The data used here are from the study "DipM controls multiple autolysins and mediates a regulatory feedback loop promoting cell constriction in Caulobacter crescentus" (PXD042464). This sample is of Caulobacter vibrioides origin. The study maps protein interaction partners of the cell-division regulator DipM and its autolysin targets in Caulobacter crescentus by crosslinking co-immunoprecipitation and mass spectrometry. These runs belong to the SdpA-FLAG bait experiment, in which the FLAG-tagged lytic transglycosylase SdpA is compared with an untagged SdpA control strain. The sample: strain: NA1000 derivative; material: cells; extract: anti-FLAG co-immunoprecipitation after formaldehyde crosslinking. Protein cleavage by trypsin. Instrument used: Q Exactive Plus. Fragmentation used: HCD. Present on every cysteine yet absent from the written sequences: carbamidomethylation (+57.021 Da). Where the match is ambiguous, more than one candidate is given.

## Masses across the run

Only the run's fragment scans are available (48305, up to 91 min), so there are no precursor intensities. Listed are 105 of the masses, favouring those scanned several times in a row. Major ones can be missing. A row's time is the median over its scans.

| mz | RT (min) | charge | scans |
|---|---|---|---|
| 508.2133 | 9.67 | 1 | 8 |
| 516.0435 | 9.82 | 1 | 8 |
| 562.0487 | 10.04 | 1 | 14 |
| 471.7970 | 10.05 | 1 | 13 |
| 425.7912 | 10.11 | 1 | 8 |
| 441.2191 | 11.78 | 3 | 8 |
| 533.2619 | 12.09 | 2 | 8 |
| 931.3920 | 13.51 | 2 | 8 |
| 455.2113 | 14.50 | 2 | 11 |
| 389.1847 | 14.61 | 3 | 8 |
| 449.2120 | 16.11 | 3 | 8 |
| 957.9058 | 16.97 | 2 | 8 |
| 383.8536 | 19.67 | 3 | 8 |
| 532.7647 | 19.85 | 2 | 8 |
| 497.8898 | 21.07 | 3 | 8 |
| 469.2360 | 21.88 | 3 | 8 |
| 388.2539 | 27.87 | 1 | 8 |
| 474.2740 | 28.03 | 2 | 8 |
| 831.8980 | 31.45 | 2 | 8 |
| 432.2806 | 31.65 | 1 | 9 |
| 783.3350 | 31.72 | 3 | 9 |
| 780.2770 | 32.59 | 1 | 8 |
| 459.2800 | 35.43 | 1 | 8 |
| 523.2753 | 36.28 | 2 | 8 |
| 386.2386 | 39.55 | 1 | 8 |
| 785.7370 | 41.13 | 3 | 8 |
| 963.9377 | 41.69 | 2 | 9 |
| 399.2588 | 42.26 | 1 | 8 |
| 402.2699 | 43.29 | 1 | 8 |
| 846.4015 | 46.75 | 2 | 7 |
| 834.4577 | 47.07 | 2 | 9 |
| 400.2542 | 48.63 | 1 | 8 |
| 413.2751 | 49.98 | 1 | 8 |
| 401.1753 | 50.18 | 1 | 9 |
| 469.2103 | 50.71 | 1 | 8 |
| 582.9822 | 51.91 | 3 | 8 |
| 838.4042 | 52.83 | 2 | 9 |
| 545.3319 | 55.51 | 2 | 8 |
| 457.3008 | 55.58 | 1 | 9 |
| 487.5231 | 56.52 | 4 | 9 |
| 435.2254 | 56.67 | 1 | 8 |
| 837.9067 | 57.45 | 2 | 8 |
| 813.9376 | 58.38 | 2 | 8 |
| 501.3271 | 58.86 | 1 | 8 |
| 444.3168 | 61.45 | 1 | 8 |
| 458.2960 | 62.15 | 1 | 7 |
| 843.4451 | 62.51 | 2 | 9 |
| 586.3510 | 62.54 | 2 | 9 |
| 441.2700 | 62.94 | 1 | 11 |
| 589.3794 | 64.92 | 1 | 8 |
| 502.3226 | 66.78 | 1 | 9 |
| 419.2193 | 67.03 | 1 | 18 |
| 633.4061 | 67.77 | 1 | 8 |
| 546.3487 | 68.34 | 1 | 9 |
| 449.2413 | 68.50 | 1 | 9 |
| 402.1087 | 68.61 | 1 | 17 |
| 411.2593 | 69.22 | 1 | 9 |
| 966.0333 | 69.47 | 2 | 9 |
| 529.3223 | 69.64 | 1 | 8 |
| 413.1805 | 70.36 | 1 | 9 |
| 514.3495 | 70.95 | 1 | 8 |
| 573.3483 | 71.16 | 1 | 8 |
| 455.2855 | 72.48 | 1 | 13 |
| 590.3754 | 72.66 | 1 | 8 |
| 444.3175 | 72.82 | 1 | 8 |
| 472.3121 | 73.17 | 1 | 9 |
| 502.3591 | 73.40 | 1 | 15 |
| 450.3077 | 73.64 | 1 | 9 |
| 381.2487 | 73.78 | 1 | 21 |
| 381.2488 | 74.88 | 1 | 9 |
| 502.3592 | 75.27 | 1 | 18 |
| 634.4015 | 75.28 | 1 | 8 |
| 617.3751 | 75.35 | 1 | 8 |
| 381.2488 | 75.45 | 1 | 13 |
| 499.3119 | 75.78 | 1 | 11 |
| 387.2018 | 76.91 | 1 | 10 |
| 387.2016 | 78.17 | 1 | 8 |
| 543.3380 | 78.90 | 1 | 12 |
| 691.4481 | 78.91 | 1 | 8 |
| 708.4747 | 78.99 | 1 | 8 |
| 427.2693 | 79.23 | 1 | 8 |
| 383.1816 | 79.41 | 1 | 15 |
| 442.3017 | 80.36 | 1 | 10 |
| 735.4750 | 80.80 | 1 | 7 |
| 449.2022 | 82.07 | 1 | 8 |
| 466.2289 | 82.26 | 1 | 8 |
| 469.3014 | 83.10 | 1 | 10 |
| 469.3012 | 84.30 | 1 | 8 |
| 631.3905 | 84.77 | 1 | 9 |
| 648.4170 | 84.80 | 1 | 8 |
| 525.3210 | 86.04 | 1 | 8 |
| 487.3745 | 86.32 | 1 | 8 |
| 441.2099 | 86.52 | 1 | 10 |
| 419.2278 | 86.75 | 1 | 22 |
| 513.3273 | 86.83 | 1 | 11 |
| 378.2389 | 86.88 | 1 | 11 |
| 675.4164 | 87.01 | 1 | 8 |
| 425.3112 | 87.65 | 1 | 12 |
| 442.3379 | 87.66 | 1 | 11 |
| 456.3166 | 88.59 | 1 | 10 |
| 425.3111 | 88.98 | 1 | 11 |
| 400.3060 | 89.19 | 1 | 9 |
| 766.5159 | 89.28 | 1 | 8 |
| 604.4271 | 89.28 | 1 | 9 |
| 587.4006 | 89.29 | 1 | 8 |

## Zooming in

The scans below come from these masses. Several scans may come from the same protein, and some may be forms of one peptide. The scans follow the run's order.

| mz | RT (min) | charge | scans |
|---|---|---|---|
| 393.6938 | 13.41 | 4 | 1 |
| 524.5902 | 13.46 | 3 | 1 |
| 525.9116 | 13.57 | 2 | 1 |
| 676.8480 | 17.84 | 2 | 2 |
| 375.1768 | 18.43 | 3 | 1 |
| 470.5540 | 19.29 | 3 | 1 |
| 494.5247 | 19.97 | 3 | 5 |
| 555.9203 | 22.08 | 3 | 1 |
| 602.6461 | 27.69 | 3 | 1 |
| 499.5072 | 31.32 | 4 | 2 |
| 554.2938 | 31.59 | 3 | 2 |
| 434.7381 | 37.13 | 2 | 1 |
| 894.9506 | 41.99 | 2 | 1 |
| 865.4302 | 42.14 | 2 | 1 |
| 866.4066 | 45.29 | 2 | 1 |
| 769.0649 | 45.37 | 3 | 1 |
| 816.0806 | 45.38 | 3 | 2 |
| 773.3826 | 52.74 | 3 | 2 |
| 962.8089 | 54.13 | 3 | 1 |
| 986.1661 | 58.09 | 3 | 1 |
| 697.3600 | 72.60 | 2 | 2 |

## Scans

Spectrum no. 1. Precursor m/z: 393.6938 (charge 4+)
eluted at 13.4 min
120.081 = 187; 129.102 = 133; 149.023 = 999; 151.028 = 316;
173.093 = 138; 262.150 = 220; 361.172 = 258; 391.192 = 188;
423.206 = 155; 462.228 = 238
What it could be:
* TGDRHTPPFTAESR (0.60)
* none of these (0.40)
Explained peaks:
- y(4), 462.228
- y(2), 262.150
- y(3), 391.192
- Imm-F, 120.081
- b(8)-NH3++, 423.206

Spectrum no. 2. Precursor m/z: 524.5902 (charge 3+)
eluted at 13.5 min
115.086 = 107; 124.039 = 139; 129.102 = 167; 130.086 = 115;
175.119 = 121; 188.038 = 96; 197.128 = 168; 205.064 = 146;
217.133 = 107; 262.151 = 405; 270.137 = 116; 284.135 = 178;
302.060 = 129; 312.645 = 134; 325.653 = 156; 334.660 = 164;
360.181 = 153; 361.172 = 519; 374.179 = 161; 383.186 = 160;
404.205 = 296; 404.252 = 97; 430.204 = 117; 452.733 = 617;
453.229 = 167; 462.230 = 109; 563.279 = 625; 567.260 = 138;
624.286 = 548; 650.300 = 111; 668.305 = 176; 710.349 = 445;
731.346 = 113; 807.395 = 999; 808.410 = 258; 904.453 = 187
What it could be:
* TGDRHTPPFTAESR (0.99)
Explained peaks:
- y(7), 807.395
- y(5), 563.279
- y(8)++, 452.733
- y(6), 710.349
- y(2), 262.151
- y(7)++, 404.205
- y(8), 904.453
- b(5)++, 284.135
- b(6), 668.305
- b(6)++, 334.660
- b(7)-H2O++, 374.179
- b(7)++, 383.186
- b(6)-H2O++, 325.653
- b(5), 567.260
- y(1), 175.119
- b(4), 430.204
- b(6)-H2O, 650.300
- y(4), 462.230

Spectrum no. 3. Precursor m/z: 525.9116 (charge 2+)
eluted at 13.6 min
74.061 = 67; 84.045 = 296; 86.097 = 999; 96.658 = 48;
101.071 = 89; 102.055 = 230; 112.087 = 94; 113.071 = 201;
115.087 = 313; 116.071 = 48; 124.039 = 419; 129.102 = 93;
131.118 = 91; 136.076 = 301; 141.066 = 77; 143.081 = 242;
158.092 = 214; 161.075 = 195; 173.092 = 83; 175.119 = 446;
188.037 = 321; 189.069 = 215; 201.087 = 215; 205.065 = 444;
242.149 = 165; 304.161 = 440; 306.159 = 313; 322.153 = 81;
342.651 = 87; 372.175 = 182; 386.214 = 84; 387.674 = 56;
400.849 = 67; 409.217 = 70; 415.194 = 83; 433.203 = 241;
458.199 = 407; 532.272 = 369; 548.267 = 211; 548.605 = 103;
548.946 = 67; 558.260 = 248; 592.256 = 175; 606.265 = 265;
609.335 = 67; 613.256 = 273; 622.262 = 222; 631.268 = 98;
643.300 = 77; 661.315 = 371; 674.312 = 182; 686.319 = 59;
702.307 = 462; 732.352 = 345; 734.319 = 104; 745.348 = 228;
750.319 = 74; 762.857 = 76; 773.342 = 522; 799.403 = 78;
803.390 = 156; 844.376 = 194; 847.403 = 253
What it could be: no peptide assigned

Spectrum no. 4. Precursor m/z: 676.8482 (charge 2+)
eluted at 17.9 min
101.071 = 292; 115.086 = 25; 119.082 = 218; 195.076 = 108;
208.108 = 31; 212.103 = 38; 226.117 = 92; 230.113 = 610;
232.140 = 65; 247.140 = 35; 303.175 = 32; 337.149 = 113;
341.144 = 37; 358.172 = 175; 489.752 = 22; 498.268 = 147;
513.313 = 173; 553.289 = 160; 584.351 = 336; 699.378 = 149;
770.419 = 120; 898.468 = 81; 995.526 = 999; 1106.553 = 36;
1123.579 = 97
What it could be:
* TQQPQADAPLAGR (0.99)
Explained peaks:
- y(10), 995.526
- b(2), 230.113
- y(6), 584.351
- Imm-Q, 101.071
- b(3), 358.172
- y(5), 513.313
- y(11)-H2O++, 553.289
- y(7), 699.378
- y(10)++, 498.268
- y(8), 770.419
- y(11), 1123.579
- internal QP, 226.117
- y(9), 898.468
- y(2), 232.140
- b(2)-H2O, 212.103
- b(3)-NH3, 341.144
- y(11)-NH3, 1106.553
- y(3), 303.175
- y(10)-NH3++, 489.752

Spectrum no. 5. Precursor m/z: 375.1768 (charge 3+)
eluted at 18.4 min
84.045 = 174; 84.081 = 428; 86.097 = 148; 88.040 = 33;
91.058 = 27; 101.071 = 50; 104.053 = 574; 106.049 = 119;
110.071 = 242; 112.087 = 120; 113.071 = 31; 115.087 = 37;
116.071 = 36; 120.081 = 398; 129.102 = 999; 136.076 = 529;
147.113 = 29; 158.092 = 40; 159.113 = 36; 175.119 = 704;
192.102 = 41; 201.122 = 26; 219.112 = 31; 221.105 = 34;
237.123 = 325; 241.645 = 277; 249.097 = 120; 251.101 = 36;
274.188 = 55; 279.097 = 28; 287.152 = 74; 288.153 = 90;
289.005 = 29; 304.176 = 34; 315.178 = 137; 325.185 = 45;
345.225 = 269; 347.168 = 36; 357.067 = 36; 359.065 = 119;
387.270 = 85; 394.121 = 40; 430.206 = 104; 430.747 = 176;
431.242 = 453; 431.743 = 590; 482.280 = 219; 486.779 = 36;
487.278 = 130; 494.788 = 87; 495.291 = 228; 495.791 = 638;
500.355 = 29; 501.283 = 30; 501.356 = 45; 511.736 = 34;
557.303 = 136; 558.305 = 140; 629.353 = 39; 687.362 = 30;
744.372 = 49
What it could be:
* TYDDFHAVR (0.99)
Explained peaks:
- y(1), 175.119
- Imm-Y, 136.076
- Imm-F, 120.081
- a(2), 237.123
- y(4)++, 241.645
- y(3), 345.225
- Imm-H, 110.071
- y(4), 482.280
- y(5)++, 315.178
- Imm-R-NH3, 112.087
- y(7)++, 430.206
- y(2), 274.188
- y(6), 744.372
- internal YDD, 394.121
- y(1)-NH3, 158.092
- y(5), 629.353
- y(8)++, 511.736
- Imm-D, 88.040

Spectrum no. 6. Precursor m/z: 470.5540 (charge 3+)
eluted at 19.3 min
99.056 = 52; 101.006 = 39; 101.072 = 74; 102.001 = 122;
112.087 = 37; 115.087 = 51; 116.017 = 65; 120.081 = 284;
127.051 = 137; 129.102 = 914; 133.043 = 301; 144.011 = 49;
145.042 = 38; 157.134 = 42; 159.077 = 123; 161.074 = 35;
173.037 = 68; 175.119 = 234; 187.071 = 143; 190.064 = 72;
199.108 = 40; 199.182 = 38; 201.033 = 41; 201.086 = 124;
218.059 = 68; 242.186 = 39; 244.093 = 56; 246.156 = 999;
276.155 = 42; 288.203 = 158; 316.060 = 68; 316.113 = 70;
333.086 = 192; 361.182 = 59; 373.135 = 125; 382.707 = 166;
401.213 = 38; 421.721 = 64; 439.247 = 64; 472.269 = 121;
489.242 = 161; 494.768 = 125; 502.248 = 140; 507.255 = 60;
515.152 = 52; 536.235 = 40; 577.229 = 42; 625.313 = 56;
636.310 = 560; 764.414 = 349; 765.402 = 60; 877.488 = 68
What it could be:
* CGDAEIKFQDAR (0.99)
Explained peaks:
- y(2), 246.156
- y(5), 636.310
- a(1), 133.043
- Imm-F, 120.081
- y(1), 175.119
- b(3), 333.086
- y(6)++, 382.707
- y(4), 489.242
- internal DA, 187.071
- y(8)-H2O++, 494.768
- internal GDAE, 373.135
- internal AE, 201.086
- internal DA-CO, 159.077
- Imm-Q, 101.072
- a(2), 190.064
- internal DAE, 316.113
- y(7), 877.488
- b(2), 218.059
- y(7)++, 439.247
- y(3), 361.182
- y(11)++, 625.313
- internal QD, 244.093
- b(5)-H2O, 515.152
- internal IK, 242.186
- Imm-R-NH3, 112.087

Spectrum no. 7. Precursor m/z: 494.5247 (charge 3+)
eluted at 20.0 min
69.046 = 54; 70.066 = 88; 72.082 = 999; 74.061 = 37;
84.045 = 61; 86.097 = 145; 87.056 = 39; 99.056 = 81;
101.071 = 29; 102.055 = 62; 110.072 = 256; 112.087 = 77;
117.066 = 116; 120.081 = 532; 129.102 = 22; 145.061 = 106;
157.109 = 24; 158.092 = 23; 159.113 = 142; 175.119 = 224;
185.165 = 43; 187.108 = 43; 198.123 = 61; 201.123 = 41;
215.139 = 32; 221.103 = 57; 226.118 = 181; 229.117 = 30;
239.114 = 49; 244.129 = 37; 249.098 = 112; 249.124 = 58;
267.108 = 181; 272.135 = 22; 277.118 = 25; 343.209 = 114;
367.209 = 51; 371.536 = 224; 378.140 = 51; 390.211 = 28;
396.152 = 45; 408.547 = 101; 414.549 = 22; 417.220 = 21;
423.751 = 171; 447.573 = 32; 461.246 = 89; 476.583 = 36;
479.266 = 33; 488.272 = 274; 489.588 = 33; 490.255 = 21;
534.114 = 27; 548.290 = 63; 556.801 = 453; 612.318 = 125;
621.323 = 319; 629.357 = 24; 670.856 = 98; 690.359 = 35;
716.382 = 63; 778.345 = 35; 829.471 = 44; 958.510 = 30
What it could be: unassigned

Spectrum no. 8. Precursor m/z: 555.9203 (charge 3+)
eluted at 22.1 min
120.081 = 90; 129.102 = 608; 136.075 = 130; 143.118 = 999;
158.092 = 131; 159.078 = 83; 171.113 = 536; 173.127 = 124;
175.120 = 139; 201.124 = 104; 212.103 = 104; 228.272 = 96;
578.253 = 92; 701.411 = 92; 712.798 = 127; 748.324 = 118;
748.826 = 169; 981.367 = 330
What it could be:
* AVASLDKCENGWCR (0.90)
Explained peaks:
- a(2), 143.118
- b(2), 171.113
- y(7), 981.367
- y(12)++ iso1, 748.826
- y(1), 175.120
- y(1)-NH3, 158.092
- y(11)++, 712.798
- internal SL-CO, 173.127
- y(12)++, 748.324
- internal SL, 201.124
- y(4), 578.253
- internal AS, 159.078

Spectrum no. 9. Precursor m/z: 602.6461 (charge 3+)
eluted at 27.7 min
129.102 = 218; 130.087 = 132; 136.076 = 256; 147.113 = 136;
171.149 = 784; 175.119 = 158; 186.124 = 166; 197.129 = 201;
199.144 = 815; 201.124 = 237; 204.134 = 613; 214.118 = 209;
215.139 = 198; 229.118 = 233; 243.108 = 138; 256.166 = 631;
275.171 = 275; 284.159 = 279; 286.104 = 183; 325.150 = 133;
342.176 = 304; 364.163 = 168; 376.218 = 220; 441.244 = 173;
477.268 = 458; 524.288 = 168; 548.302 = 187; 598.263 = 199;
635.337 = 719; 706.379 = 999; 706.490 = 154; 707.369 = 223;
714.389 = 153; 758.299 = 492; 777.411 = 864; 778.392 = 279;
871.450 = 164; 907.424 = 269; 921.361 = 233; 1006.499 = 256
What it could be:
* VNGAVTITDSAAASATTAGK (0.99)
Explained peaks:
- y(8), 706.379
- y(9), 777.411
- y(7), 635.337
- y(2), 204.134
- y(5), 477.268
- b(4), 342.176
- y(3), 275.171
- internal VT, 201.124
- y(4), 376.218
- y(1)-H2O, 129.102
- b(2), 214.118
- internal TI-H2O, 197.129
- internal TI, 215.139
- y(6), 548.302
- b(5), 441.244
- b(6)-H2O, 524.288
- a(2), 186.124
- b(9), 871.450
- internal NGA, 243.108
- y(1), 147.113
- b(4)-NH3, 325.150
- y(1)-NH3, 130.087

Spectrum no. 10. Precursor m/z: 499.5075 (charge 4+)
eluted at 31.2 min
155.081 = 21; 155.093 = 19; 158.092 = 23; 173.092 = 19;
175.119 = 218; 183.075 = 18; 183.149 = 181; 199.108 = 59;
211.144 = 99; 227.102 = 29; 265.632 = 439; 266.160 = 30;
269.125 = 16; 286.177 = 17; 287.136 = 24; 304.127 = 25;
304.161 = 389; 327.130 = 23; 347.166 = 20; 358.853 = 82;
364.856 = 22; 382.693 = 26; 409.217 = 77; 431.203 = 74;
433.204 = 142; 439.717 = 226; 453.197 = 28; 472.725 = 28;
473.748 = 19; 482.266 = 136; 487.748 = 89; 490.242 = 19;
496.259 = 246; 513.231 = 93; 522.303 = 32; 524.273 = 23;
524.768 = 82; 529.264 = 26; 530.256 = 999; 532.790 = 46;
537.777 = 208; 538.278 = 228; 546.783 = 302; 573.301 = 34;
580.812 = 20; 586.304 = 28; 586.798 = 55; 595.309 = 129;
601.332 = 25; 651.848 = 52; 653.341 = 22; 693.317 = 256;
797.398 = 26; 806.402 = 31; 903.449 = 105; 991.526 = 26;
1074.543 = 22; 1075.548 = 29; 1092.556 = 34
What it could be:
* HKVHFDNLTPLYPEER (0.99)
Explained peaks:
- y(4), 530.256
- y(4)++, 265.632
- y(2), 304.161
- b(9)++, 546.783
- y(5), 693.317
- b(8)++, 496.259
- b(9)-H2O++ iso1, 538.278
- b(7)++, 439.717
- y(1), 175.119
- b(9)-H2O++, 537.777
- internal PL-CO, 183.149
- y(3), 433.204
- b(10)++, 595.309
- y(7), 903.449
- internal PL, 211.144
- y(4)-NH3, 513.231
- b(8)-NH3++, 487.748
- b(7)-NH3++, 431.203
- internal TP, 199.108
- b(10)-NH3++, 586.798
- b(11)++, 651.848
- b(9), 1092.556
- y(6), 806.402
- b(2), 266.160
- internal PE, 227.102
- b(9)-H2O iso1, 1075.548
- b(10)-H2O++, 586.304
- b(6)++, 382.693
- y(2)-NH3, 287.136
- y(1)-NH3, 158.092
- b(9)-H2O, 1074.543
- b(9)+++, 364.856
- y(5)++, 347.166

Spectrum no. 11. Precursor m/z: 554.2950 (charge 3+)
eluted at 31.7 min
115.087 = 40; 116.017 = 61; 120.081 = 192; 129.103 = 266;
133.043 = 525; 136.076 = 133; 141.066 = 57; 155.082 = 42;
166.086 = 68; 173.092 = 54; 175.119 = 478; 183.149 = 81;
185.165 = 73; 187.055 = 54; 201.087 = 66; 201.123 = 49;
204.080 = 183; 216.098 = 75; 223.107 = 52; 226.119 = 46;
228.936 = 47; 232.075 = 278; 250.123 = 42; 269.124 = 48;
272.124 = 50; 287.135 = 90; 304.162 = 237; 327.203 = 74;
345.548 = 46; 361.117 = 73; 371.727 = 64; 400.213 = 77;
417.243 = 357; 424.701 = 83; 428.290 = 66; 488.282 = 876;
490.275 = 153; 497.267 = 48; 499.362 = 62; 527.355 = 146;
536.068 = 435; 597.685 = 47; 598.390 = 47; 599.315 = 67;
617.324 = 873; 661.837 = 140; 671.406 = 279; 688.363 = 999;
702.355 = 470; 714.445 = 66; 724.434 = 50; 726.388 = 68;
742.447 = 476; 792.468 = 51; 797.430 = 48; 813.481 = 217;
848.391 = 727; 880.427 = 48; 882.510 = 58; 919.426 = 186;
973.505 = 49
What it could be:
* KVSLVSGAACAEALER (0.99)
Explained peaks:
- y(6), 688.363
- y(4), 488.282
- y(5), 617.324
- y(7), 848.391
- Imm-C(cam), 133.043
- y(1), 175.119
- b(8), 742.447
- y(3), 417.243
- b(7), 671.406
- internal AC, 232.075
- y(2), 304.162
- b(9), 813.481
- y(8), 919.426
- internal AC-CO, 204.080
- b(5), 527.355
- y(2)-NH3, 287.135
- y(7)++, 424.701
- y(3)-NH3, 400.213
- internal SGA, 216.098
- b(7)-H2O++, 327.203
- internal CAE, 361.117
- y(5)-H2O, 599.315
- b(4), 428.290
- internal AE, 201.087
- b(8)++, 371.727
- a(5), 499.362
- internal AE-CO, 173.092
- b(8)-H2O, 724.434
- internal AEA, 272.124
- b(10), 973.505
- internal SL, 201.123

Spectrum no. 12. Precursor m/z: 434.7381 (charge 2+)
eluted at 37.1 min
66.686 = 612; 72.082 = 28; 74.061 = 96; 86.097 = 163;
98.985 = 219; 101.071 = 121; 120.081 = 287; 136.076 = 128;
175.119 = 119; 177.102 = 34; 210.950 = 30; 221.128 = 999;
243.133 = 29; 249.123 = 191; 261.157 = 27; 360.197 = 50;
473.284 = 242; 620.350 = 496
What it could be:
* TFFLNAR (0.99)
Explained peaks:
- a(2), 221.128
- y(5), 620.350
- Imm-F, 120.081
- y(4), 473.284
- b(2), 249.123
- Imm-L/I, 86.097
- y(1), 175.119
- a(1), 74.061
- y(3), 360.197
- internal FL, 261.157

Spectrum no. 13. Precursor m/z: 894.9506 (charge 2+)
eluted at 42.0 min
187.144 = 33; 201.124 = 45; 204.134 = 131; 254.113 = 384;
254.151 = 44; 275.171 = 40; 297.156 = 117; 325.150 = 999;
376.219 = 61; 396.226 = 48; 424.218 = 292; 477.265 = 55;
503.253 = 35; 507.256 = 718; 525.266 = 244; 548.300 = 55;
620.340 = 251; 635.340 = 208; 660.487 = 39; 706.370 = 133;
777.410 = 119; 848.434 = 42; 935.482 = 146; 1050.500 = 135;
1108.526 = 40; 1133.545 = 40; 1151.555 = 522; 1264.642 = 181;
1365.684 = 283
Relative to scan 9, the neutral mass is about 17.03 Da lighter. The peaks in common include scan 9's y(2), y(3), y(4), y(5), y(6), y(7), y(8) and y(9). Moved by the same mass: that scan's b(4) to 325.150, b(5) to 424.218.
What it could be:
* VN[-17.0265]GAVTITDSAAASATTAGK (0.70)
* none of these (0.30)
Explained peaks:
- b(4), 325.150
- b(6)-H2O, 507.256
- y(13), 1151.555
- b(3), 254.113
- b(5), 424.218
- y(15), 1365.684
- b(7)-H2O, 620.340
- b(6), 525.266
- y(7), 635.340
- y(14), 1264.642
- y(11), 935.482
- y(12), 1050.500
- y(8), 706.370
- y(2), 204.134
- y(9), 777.410
- a(4), 297.156
- y(4), 376.219
- y(5), 477.265
- y(6), 548.300
- a(5), 396.226
- internal VT, 201.124
- y(3), 275.171
- y(13)-H2O, 1133.545

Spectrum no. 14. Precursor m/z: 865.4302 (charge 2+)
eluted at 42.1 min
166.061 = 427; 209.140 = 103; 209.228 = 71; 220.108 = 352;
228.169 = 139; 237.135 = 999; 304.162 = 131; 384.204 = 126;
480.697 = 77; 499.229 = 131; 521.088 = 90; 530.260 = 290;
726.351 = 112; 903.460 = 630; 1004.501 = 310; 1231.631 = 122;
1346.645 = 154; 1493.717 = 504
Relative to scan 10, the neutral mass is about 265.16 Da lighter. Shared peaks include that scan's y(2), y(4) and y(7).
What it could be:
* VHFDNLTPLYPEER (0.99)
Explained peaks:
- b(2), 237.135
- y(7), 903.460
- y(12), 1493.717
- y(8), 1004.501
- y(4), 530.260
- y(11), 1346.645
- y(2), 304.162
- b(4), 499.229
- b(3), 384.204
- y(10), 1231.631
- b(6), 726.351
- a(2), 209.140

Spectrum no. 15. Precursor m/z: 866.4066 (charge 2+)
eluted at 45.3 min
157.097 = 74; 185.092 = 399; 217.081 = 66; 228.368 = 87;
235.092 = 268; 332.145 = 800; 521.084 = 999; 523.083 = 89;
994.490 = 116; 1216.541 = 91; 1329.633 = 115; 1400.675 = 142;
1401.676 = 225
What it could be:
* SLYEALHDETGLAPSE (0.90)
Explained peaks:
- y(3), 332.145
- internal PS, 185.092
- y(2), 235.092
- b(13) iso1, 1401.676
- b(13), 1400.675
- b(12), 1329.633
- b(11), 1216.541
- internal PS-CO, 157.097
- y(2)-H2O, 217.081

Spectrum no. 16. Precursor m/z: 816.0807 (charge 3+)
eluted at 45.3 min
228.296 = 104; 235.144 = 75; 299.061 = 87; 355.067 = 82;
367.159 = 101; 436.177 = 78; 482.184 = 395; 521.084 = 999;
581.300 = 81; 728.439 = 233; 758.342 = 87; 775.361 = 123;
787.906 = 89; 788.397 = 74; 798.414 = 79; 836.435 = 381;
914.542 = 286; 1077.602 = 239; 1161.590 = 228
What it could be:
* SPEANYLPGPDDIYVSPSQIRK (0.60)
* none of these (0.40)
Explained peaks:
- b(5)-NH3, 482.184
- y(15)++, 836.435
- y(8), 914.542
- y(9), 1077.602
- y(6), 728.439
- b(7), 775.361
- b(4)-H2O, 367.159
- y(14)++, 787.906

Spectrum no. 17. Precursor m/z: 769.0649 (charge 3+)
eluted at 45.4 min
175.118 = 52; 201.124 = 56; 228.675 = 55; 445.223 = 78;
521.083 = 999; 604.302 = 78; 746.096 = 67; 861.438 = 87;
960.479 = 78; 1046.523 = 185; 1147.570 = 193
What it could be:
* M[+15.9949]KLDNTVAAVVTGGASGLGEATAR (0.90)
Explained peaks:
- y(13), 1147.570
- y(12), 1046.523
- y(9), 861.438
- b(9), 960.479
- y(6), 604.302
- b(8)++, 445.223
- y(1), 175.118

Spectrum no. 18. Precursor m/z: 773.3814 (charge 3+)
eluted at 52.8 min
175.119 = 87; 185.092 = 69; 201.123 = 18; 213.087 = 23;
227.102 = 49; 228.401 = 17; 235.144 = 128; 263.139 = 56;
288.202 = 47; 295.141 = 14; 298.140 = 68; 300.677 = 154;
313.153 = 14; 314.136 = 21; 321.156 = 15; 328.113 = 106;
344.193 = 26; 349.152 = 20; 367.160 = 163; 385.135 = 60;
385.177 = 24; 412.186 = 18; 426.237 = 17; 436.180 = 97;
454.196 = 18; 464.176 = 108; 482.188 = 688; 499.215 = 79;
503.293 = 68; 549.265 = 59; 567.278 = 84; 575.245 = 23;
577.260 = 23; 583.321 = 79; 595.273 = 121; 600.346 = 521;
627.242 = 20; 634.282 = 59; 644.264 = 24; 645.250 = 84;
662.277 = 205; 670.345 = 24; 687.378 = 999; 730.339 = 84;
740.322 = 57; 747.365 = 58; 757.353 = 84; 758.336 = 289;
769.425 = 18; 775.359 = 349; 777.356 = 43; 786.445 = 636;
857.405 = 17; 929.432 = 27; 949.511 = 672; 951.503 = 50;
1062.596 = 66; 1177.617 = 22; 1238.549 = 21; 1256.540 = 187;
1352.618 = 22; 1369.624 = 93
What it could be:
* SPEANYLPGPDDIYVSPSQIR (0.99)
Explained peaks:
- y(6), 687.378
- b(5)-NH3, 482.188
- y(8), 949.511
- y(7), 786.445
- y(5), 600.346
- b(7), 775.359
- b(7)-NH3, 758.336
- b(6), 662.277
- b(12), 1256.540
- b(4)-H2O, 367.160
- y(5)++, 300.677
- internal YV-CO, 235.144
- internal PGPDDI, 595.273
- internal PDD, 328.113
- b(13), 1369.624
- y(1), 175.119
- b(7)-H2O, 757.353
- b(6)-NH3, 645.250
- y(5)-NH3, 583.321
- b(5), 499.215
- b(2), 185.092
- y(4), 503.293
- internal PEA, 298.140
- y(9), 1062.596
- internal GPDD, 385.135
- a(6), 634.282
- a(7), 747.365
- internal YV, 263.139
- internal PE, 227.102
- y(2), 288.202
- b(9), 929.432
- y(6)++, 344.193
- y(6)-NH3, 670.345
- b(6)-H2O, 644.264
- internal PEANY, 575.245
- internal PD, 213.087
- y(10), 1177.617
- b(3), 314.136
- internal ANY, 349.152
- y(7)-NH3, 769.425
- internal PSQI, 426.237
- internal PSQ-H2O, 295.141
- internal PSQ, 313.153

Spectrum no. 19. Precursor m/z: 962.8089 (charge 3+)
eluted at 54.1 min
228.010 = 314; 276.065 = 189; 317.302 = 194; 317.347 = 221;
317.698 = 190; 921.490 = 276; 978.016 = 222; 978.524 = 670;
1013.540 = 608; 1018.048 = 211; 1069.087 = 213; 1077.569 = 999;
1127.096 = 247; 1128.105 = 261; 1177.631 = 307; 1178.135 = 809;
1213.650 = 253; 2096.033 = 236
What it could be:
* DADCATVQALSGGTIRPIYVQSCYLK (0.60)
* none of these (0.40)
Explained peaks:
- y(19)++, 1077.569
- y(21)++ iso1, 1178.135
- y(18)++, 1013.540
- y(21)++, 1177.631
- y(16)++, 921.490
- y(20)++, 1127.096
- y(17)++, 978.016
- internal DC, 276.065

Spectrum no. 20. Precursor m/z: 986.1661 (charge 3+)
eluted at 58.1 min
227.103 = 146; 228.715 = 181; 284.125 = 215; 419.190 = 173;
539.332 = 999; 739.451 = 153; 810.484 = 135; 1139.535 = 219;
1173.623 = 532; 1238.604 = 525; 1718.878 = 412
What it could be:
* YIHPASGAQVDVPEGYVTDFASIPAPVR (0.60)
* none of these (0.40)
Explained peaks:
- y(5), 539.332
- y(11), 1173.623
- b(12), 1238.604
- y(16), 1718.878
- b(11), 1139.535
- internal PEG, 284.125
- y(7), 739.451
- internal PE, 227.103
- y(8), 810.484

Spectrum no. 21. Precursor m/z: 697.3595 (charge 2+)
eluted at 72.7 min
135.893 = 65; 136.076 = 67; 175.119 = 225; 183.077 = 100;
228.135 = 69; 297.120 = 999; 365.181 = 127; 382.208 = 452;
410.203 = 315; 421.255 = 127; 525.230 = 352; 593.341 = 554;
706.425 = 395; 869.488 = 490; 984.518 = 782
What it could be:
* [-17.0265]-QANIDYLTAFVR (0.99)
Explained peaks:
- b(3), 297.120
- y(8), 984.518
- y(5), 593.341
- y(7), 869.488
- a(4), 382.208
- y(6), 706.425
- b(5), 525.230
- b(4), 410.203
- y(1), 175.119
- y(3), 421.255
- b(2), 183.077
- internal NI, 228.135
- Imm-Y, 136.076

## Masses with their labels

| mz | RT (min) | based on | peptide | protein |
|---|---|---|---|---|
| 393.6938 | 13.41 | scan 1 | TGDRHTPPFTAESR (uncertain) | DUF1353 domain-containing protein (A0A0H3C5T5), if the peptide is right |
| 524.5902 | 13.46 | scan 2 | TGDRHTPPFTAESR | DUF1353 domain-containing protein (A0A0H3C5T5) |
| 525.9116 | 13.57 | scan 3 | no label | - |
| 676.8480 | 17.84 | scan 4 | TQQPQADAPLAGR | ddl |
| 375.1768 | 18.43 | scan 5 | TYDDFHAVR | ABC transporter ATP-binding protein (A0A0H3CC83) |
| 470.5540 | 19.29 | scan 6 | CGDAEIKFQDAR | Lysozyme inhibitor LprI-like N-terminal domain-containing protein (A0A0H3CBD6) |
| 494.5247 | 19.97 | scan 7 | no label | - |
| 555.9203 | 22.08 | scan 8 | AVASLDKCENGWCR | dipI |
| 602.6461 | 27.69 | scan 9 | VNGAVTITDSAAASATTAGK | rsaA |
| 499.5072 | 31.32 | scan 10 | HKVHFDNLTPLYPEER | rho |
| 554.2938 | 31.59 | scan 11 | KVSLVSGAACAEALER | ddl |
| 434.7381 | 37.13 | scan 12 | TFFLNAR | TonB-dependent receptor (A0A0H3CBS1) |
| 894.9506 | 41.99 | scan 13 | VN[-17.0265]GAVTITDSAAASATTAGK (uncertain) | rsaA, if the peptide is right |
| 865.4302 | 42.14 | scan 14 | VHFDNLTPLYPEER | rho |
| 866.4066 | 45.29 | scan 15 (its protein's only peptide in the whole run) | SLYEALHDETGLAPSE | CoA pyrophosphatase (A0A0H3C5T9) (rests on one peptide) |
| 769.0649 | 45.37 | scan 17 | M[+15.9949]KLDNTVAAVVTGGASGLGEATAR | 3-hydroxyacyl CoA dehydrogenase (A0A0H3C4J0) |
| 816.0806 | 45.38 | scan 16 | SPEANYLPGPDDIYVSPSQIRK (uncertain) | rho, if the peptide is right |
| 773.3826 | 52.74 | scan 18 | SPEANYLPGPDDIYVSPSQIR | rho |
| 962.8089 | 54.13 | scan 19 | DADCATVQALSGGTIRPIYVQSCYLK (uncertain) | Lysozyme inhibitor LprI-like N-terminal domain-containing protein (A0A0H3CBD6), if the peptide is right |
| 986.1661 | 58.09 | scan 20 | YIHPASGAQVDVPEGYVTDFASIPAPVR (uncertain) | DUF1353 domain-containing protein (A0A0H3C5T5), if the peptide is right |
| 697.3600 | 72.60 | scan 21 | [-17.0265]-QANIDYLTAFVR | rsaA |

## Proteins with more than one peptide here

- Scans 4 and 11: 2 peptides of D-alanine--D-alanine ligase (ddl, Q9A5A9). These scans cover residues 2-14 and 28-43 of its 324 residues.
- Scans 9 and 21: 2 peptides of S-layer protein (rsaA, P35828). These scans cover residues 166-177 and 475-494 of its 1026 residues. Scan 13 may belong here too.
- Scans 10, 14 and 18: 3 peptides of Transcription termination factor Rho (rho, A0A0H3CG88). These scans cover residues 126-146 and 188-203 of its 477 residues. Scan 16 may belong here too.